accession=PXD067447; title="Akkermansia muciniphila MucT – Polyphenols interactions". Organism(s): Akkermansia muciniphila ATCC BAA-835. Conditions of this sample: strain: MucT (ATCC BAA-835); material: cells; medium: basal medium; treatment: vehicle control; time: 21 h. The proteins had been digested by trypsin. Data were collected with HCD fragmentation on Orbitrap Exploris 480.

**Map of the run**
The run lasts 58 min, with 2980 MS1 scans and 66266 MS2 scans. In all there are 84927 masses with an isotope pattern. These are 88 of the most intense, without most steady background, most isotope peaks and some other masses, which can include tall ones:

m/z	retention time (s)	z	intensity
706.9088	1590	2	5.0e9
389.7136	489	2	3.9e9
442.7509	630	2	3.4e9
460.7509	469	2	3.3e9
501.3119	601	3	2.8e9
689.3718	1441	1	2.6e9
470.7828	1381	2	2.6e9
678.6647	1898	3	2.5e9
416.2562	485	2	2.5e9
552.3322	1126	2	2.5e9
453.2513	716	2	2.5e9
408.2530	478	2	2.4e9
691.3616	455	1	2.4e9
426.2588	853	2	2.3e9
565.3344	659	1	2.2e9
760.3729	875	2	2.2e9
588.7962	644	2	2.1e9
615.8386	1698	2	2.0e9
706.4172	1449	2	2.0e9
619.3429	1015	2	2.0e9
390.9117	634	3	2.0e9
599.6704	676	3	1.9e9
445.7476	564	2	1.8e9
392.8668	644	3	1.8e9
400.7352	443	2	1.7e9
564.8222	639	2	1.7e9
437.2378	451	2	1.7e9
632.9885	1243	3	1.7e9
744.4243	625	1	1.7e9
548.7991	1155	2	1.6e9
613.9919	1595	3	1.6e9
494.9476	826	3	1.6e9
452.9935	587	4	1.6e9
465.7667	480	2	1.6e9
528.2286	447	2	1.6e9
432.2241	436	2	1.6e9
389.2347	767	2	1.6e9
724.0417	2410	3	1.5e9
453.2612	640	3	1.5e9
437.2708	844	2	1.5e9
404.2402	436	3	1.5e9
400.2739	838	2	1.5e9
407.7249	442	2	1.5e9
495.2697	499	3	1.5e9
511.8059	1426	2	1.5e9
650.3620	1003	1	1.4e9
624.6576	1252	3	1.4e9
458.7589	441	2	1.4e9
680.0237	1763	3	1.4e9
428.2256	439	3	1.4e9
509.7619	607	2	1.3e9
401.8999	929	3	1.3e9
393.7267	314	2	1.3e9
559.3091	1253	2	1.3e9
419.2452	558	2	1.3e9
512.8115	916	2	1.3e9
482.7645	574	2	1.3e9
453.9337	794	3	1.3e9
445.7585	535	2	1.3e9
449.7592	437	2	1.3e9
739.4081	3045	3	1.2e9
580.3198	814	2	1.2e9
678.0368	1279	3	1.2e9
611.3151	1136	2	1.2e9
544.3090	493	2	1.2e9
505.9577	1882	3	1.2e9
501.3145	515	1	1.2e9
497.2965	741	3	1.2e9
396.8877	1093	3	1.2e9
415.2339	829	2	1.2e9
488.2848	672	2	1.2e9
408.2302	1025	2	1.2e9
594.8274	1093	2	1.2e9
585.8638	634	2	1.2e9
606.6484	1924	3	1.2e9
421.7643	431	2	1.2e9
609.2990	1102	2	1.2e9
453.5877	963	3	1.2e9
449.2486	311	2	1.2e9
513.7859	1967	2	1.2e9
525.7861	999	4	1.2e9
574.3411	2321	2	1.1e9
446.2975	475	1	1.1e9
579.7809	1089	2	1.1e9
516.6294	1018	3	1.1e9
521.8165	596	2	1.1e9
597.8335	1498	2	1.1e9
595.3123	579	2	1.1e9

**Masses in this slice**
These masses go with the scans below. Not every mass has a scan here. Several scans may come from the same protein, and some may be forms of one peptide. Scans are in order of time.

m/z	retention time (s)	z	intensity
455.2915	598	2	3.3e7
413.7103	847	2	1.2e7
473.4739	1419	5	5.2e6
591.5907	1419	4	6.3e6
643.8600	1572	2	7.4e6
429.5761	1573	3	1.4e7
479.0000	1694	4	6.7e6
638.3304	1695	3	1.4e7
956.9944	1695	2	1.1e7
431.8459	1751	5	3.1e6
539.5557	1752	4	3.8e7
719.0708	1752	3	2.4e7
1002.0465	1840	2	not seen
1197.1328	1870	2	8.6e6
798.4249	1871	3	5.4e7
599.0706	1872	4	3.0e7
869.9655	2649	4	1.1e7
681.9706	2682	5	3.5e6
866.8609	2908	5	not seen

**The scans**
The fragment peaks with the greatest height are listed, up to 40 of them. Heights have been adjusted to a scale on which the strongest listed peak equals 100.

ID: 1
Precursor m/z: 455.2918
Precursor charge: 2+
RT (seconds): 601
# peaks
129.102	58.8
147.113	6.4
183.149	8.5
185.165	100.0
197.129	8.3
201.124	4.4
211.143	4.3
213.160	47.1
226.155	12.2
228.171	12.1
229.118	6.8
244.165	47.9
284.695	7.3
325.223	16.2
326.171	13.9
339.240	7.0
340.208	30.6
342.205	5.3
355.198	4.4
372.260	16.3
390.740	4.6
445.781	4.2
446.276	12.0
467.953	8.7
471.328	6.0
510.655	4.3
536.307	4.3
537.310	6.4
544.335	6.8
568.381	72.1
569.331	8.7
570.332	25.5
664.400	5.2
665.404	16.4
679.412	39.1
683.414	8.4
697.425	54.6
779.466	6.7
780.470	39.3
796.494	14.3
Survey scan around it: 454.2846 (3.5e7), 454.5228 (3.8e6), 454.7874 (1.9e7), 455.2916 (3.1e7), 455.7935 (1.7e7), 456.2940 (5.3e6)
Labelled peaks: y1 +K = 147.113, y2 +P = 244.165, y3 +K = 372.260, y4 +V = 471.328, y5 +P = 568.381, y5 2+ = 284.695, y6 +E = 697.425, y7 +V = 796.494, b2 +LV = 213.160, b3 +E = 342.205, y1-H2O = 129.102, y2-H2O = 226.155, y6-H2O = 679.412, y6-H2O 2+ = 340.208, y7-NH3 = 779.466, a2 = 185.165, PV internal = 197.129, VE-CO internal = 201.124, VK internal = 228.171, VE internal = 229.118, PVK internal = 325.223, VEP internal = 326.171
Matches:
  LVEPVKPK, probability 0.99

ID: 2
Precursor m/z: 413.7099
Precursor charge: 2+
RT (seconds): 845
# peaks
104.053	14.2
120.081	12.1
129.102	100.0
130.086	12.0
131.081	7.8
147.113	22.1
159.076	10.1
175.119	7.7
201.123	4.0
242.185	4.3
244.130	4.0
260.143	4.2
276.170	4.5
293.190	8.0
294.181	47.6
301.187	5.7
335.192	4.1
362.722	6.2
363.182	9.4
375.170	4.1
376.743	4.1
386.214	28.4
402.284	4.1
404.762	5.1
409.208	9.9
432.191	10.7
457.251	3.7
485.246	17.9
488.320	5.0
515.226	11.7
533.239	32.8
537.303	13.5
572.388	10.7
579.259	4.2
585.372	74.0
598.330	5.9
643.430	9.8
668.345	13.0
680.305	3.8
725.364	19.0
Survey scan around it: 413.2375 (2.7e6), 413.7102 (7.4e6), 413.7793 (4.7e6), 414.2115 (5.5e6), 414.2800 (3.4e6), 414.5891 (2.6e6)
Labelled peaks: y1 +K = 147.113, y2 +F = 294.181, y3 +D = 409.208, y4 +K = 537.303, y5 +M = 668.345, y6 +G = 725.364, y6 2+ = 363.182, b2 +TG = 159.076, b5 +MKD = 533.239, b6 +F = 680.305, y1-H2O = 129.102, y1-NH3 = 130.086, y2-H2O = 276.170, b5-H2O = 515.226, a2 = 131.081, KD internal = 244.130, MK internal = 260.143, MKD internal = 375.170, GMKD internal = 432.191, imm. M = 104.053, imm. F = 120.081
Matches:
  TGMKDFK, probability 0.99

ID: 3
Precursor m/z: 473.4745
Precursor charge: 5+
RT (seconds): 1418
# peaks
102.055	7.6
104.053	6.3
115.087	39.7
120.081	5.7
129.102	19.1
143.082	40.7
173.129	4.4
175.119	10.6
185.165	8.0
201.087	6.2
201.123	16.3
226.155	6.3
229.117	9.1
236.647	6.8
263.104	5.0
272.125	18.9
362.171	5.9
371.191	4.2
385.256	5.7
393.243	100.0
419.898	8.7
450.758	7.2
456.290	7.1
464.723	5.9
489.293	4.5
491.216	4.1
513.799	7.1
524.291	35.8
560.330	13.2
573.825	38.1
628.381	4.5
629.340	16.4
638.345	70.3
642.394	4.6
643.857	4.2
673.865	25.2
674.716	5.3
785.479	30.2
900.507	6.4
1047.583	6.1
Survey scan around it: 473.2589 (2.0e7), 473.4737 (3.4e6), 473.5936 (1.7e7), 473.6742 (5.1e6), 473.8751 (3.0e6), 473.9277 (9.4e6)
Labelled peaks: y1 +R = 175.119, y3 +PL = 385.256, y5 +EK = 642.394, y8 2+ +GVL = 456.290, y9 2+ +D = 513.799, y11 2+ +PY = 643.857, y18 3+ = 674.716, a2 = 185.165, imm. E = 102.055
Matches:
  LVEPVKPKDAPYDGVLEKPLR, probability 0.90
Probable second peptide in the scan: AAEVFDPKAWKR, charge 3, m/z 473.26; its peaks: b2 = 143.082, b3 = 272.125, b4 = 371.191, y3 = 489.293, y4 = 560.330, y6 = 785.479, y7 = 900.507

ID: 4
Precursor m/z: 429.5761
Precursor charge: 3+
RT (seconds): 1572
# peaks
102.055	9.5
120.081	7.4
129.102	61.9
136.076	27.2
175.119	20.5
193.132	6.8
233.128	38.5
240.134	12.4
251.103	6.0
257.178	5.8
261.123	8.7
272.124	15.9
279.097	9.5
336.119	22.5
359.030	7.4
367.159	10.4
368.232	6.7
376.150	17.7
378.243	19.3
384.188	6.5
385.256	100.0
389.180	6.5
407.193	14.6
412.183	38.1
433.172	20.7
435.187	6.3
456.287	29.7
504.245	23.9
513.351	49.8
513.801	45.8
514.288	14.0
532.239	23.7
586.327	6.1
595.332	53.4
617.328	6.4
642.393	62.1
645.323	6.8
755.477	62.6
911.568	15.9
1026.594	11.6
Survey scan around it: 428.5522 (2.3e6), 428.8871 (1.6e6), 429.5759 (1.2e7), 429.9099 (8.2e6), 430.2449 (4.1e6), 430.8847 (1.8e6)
Relative to scan 3, the neutral mass is about 1076.63 Da lighter. Recurring here: that scan's y1, y3, y5, y8 2+ and y9 2+.
Labelled peaks: y1 +R = 175.119, y3 +PL = 385.256, y3 2+ = 193.132, y4 +K = 513.351, y4 2+ = 257.178, y5 +E = 642.393, y6 +L = 755.477, y6 2+ = 378.243, y8 +GV = 911.568, y8 2+ = 456.287, y9 +D = 1026.594, y9 2+ = 513.801, y10 2+ +Y = 595.332, b2 +PY = 261.123, b3 +D = 376.150, b4 +G = 433.172, b5 +V = 532.239, b6 +L = 645.323, y3-NH3 = 368.232, y10-H2O 2+ = 586.327, a2 = 233.128, a5 = 504.245, a6 = 617.328, YD-CO internal = 251.103, DGV internal = 272.124, YD internal = 279.097, YDG internal = 336.119, YDGV internal = 435.187, imm. E = 102.055, imm. Y = 136.076
Matches:
  PYDGVLEKPLR, probability 0.99

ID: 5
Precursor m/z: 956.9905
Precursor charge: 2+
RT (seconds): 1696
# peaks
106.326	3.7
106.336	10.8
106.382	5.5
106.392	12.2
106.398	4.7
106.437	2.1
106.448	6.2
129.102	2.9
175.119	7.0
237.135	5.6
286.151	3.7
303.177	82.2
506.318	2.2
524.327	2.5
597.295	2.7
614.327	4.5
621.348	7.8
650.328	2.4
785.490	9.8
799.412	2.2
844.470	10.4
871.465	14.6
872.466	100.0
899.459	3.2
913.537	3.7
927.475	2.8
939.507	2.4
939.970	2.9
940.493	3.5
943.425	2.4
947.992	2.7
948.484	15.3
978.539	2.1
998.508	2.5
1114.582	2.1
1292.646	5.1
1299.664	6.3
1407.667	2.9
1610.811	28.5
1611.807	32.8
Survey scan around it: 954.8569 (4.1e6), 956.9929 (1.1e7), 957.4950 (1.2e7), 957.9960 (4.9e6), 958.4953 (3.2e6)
Labelled peaks: y1 +R = 175.119, y2 +Q = 303.177, y5 +PVD = 614.327, y7 +AN = 799.412, y8 +Q = 927.475, y9 +A = 998.508, y11 +FF = 1292.646, y12 +D = 1407.667, b2 +VH = 237.135, b4 +IR = 506.318, b5 +D = 621.348, b9 = 1114.582, b11 +AN = 1299.664, b11 2+ = 650.328, b14 +PVD = 1610.811, y2-NH3 = 286.151, y5-NH3 = 597.295, precursor-H2O 2+ = 947.992, precursor-NH3 2+ = 948.484, b14 isotope = 1611.807
Matches:
  VHIRDFFAQANPVDQR, probability 0.99

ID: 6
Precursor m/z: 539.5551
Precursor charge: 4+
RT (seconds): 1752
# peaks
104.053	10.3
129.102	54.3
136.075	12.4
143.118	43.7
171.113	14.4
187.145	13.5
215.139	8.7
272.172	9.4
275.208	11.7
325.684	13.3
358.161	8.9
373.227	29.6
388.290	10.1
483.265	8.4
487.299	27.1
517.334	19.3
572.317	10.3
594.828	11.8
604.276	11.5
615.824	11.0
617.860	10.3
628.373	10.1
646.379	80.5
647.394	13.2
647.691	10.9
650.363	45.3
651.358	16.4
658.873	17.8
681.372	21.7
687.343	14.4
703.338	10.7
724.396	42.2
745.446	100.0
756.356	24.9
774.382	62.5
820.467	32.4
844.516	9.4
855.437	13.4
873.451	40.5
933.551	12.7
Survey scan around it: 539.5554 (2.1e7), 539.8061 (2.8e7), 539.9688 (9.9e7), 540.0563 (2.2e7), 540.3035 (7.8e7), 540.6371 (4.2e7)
Labelled peaks: y2 +PR = 272.172, y4 +SK = 487.299, y5 +Y = 650.363, y5 2+ = 325.684, y7 +GI = 820.467, y8 +L = 933.551, y11 2+ +TSL = 617.860, y17 3+ = 647.691, y18 3+ +T = 681.372, b2 +IT = 215.139, a2 = 187.145, imm. M = 104.053, imm. Y = 136.075
Matches:
  ITGMKDFKTSLLGIYSKPR, probability 0.90
Probable second peptide in the scan: GIMKAADSVVEELKK, charge 3, m/z 539.97; its peaks: b2 = 171.113, y2 = 275.208, y3 = 388.290, y4 = 517.334, y5 = 646.379, y6 = 745.446, b8 = 774.382, y7 = 844.516, b9 = 873.451

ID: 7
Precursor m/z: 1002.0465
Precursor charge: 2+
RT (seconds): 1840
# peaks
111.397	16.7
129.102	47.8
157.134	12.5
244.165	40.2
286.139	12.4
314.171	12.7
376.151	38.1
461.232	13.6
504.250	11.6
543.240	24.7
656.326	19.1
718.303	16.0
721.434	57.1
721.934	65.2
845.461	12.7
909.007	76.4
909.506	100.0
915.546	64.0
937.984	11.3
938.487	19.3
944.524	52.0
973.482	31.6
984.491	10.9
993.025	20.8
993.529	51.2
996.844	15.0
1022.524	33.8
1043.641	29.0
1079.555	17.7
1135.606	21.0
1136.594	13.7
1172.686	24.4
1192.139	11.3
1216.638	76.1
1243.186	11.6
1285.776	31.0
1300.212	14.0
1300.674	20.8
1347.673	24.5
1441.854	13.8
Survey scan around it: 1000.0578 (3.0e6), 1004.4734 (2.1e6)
Labelled peaks: y8 = 915.546, y9 +K = 1043.641, y10 +E = 1172.686, y11 +L = 1285.776, y13 +GV = 1441.854, y13 2+ = 721.434, y16 2+ +PYD = 909.007, y17 2+ +A = 944.524, b7 = 718.303, y1-H2O = 129.102, precursor-H2O 2+ = 993.025, precursor-NH3 2+ = 993.529, PYD internal = 376.151, y13 2+ isotope = 721.934, y16 2+ isotope = 909.506
Matches:
  DAPYDGVLEKPLRITGMK, probability 0.90

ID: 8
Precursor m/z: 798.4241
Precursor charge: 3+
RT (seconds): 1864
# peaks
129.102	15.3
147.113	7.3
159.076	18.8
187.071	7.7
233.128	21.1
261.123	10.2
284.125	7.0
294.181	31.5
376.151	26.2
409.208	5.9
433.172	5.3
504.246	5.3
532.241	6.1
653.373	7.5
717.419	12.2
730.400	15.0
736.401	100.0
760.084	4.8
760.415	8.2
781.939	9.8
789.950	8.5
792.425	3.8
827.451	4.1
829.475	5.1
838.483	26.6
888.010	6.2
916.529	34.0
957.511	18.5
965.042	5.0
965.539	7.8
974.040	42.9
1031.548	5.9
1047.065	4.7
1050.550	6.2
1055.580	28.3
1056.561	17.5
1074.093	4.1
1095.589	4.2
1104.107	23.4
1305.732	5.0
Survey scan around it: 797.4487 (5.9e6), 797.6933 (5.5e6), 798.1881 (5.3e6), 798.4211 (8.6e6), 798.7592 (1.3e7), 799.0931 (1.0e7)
Relative to scan 7, this peptide measures about 390.17 Da heavier. Moved by the same mass, divided by the ion's charge: that scan's y8 to 1305.732 (y11 here), y13 2+ to 916.529 (y16 2+ here), y16 2+ to 1104.107 (y19 2+ here).
Labelled peaks: y1 +K = 147.113, y2 +F = 294.181, y3 +D = 409.208, y9 = 1095.589, y11 +PL = 1305.732, y11 2+ = 653.373, y12 2+ +K = 717.419, y13 2+ +E = 781.939, y14 2+ +L = 838.483, y15 2+ +V = 888.010, y16 2+ +G = 916.529, y17 2+ +D = 974.040, y18 2+ +Y = 1055.580, y19 2+ +P = 1104.107, y19 3+ = 736.401, y20 3+ +A = 760.084, b2 +DA = 187.071, b3 +P = 284.125, b19 2+ = 1050.550, y1-H2O = 129.102, y14-H2O 2+ = 829.475, y17-H2O 2+ = 965.042, y18-NH3 2+ = 1047.065, a2 = 159.076, precursor-H2O 3+ = 792.425, PY-CO internal = 233.128, PY internal = 261.123, PYD internal = 376.151, PYDG internal = 433.172, PYDGV internal = 532.241, y20 3+ isotope = 760.415, y17-H2O 2+ isotope = 965.539
Matches:
  DAPYDGVLEKPLRITGMKDFK, probability 0.99

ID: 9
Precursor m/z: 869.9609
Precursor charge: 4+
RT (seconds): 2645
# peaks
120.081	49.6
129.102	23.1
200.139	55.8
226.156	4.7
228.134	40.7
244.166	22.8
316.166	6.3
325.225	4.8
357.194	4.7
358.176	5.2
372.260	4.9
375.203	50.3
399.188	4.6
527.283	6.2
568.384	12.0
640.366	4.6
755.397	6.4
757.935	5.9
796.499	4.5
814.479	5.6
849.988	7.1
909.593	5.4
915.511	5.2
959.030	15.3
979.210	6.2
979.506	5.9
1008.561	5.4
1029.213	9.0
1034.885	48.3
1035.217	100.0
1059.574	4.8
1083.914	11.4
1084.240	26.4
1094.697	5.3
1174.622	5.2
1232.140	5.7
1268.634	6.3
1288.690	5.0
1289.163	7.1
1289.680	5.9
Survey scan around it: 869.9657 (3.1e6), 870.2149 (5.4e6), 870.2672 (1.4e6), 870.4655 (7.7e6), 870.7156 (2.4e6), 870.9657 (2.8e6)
Compared with scan 1, the neutral mass is about 2567.25 Da heavier. Shared peaks include scan 1's y2, y3, y5 and y7.
Labelled peaks: y2 +PK = 244.166, y3 +K = 372.260, y5 +PV = 568.384, y7 +VE = 796.499, y8 +L = 909.593, y10 +GK = 1094.697, y14 2+ = 757.935, y15 2+ +L = 814.479, y16 2+ +A = 849.988, y17 2+ +M = 915.511, y18 2+ +S = 959.030, y19 2+ +V = 1008.561, y22 2+ +GC(pam)T = 1174.622, y23 2+ +D = 1232.140, y24 2+ +L = 1288.690, y29 3+ = 1034.885, y30 3+ +F = 1083.914, b2 +NL = 228.134, b3 +F = 375.203, y1-H2O = 129.102, y2-H2O = 226.156, b3-H2O = 357.194, b3-NH3 = 358.176, a2 = 200.139, FPA internal = 316.166, PVK internal = 325.225, PATE internal = 399.188, PATEK internal = 527.283, PATEKL internal = 640.366, imm. F = 120.081, y29 3+ isotope = 1035.217, y30 3+ isotope = 1084.240
Matches:
  NLFPATEKLDGC(pam)TVSMALYDAAGKLVEPVKPK, probability 0.70

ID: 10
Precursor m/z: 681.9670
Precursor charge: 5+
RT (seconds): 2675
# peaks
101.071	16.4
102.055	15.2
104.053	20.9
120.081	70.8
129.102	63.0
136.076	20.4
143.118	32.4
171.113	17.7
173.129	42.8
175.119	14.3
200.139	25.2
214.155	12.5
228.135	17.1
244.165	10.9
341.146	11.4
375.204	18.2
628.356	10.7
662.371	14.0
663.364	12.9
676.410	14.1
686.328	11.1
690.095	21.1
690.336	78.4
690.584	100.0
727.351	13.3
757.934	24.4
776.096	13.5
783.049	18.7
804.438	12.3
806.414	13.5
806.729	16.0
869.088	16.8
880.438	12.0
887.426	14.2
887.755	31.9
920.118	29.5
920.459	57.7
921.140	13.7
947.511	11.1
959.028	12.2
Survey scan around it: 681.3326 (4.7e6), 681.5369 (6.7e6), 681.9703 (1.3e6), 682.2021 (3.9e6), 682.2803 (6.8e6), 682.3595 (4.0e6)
Labelled peaks: y2 +PK = 244.165, y13 2+ = 676.410, y14 2+ +Y = 757.934, y18 2+ = 959.028, b2 +NL = 228.135, b3 +F = 375.204, y1-H2O = 129.102, a2 = 200.139, imm. E = 102.055, imm. M = 104.053, imm. F = 120.081, imm. Y = 136.076
Matches:
  NLFPATEKLDGCTVSMALYDAAGKLVEPVKPK, probability 0.60

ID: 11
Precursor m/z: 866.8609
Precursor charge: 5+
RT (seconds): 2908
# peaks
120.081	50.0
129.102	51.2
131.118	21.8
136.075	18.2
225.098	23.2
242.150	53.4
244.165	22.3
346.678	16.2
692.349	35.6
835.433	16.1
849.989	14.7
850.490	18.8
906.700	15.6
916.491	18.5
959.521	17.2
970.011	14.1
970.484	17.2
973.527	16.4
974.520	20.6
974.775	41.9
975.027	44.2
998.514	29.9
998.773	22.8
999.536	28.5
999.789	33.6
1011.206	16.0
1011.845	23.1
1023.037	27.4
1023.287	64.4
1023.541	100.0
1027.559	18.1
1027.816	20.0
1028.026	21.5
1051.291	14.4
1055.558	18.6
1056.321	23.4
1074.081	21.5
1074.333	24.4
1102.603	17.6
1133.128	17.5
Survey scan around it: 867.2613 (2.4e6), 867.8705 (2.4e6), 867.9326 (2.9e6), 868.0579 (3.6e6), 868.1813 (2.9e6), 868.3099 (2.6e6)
Labelled peaks: y2 +PK = 244.165, y16 2+ = 849.989, y29 3+ = 1011.206, b2 +LQ = 242.150, b18 2+ = 1027.559, y1-H2O = 129.102, imm. F = 120.081, imm. Y = 136.075, y16 2+ isotope = 850.490
Matches:
  LQVDVDVRNLFPATEKLDGCTVSMALYDAAGKLVEPVKPK, probability 0.60

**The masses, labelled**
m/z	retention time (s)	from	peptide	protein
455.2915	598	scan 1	LVEPVKPK	beta-galactosidase (B2UQC2)
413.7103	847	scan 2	TGMKDFK	beta-galactosidase (B2UQC2)
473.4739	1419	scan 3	LVEPVKPKDAPYDGVLEKPLR	beta-galactosidase (B2UQC2)
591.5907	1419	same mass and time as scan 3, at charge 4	LVEPVKPKDAPYDGVLEKPLR	beta-galactosidase (B2UQC2)
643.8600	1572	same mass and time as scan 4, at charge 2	PYDGVLEKPLR	beta-galactosidase (B2UQC2)
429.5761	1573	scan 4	PYDGVLEKPLR	beta-galactosidase (B2UQC2)
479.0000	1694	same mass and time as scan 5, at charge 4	VHIRDFFAQANPVDQR	beta-galactosidase (B2UQC2)
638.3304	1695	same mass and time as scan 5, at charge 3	VHIRDFFAQANPVDQR	beta-galactosidase (B2UQC2)
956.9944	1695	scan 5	VHIRDFFAQANPVDQR	beta-galactosidase (B2UQC2)
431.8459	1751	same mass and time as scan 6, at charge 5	ITGMKDFKTSLLGIYSKPR	beta-galactosidase (B2UQC2)
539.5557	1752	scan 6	ITGMKDFKTSLLGIYSKPR	beta-galactosidase (B2UQC2)
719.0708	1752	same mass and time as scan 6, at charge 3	ITGMKDFKTSLLGIYSKPR	beta-galactosidase (B2UQC2)
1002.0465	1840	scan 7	DAPYDGVLEKPLRITGMK	beta-galactosidase (B2UQC2)
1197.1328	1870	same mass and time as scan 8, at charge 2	DAPYDGVLEKPLRITGMKDFK	beta-galactosidase (B2UQC2)
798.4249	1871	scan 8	DAPYDGVLEKPLRITGMKDFK	beta-galactosidase (B2UQC2)
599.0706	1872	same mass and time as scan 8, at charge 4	DAPYDGVLEKPLRITGMKDFK	beta-galactosidase (B2UQC2)
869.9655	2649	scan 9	NLFPATEKLDGC(pam)TVSMALYDAAGKLVEPVKPK (uncertain)	beta-galactosidase (B2UQC2), if the peptide is right
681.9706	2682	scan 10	NLFPATEKLDGCTVSMALYDAAGKLVEPVKPK (uncertain)	beta-galactosidase (B2UQC2), if the peptide is right
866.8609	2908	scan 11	LQVDVDVRNLFPATEKLDGCTVSMALYDAAGKLVEPVKPK (uncertain)	beta-galactosidase (B2UQC2), if the peptide is right

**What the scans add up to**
- Scans 1, 2, 3, 4, 5, 6, 7 and 8: 8 peptides of beta-galactosidase (Amuc_0824, B2UQC2). These scans cover residues 259-274 and 326-365 of its 1264 residues. Scans 9, 10 and 11 may belong here too.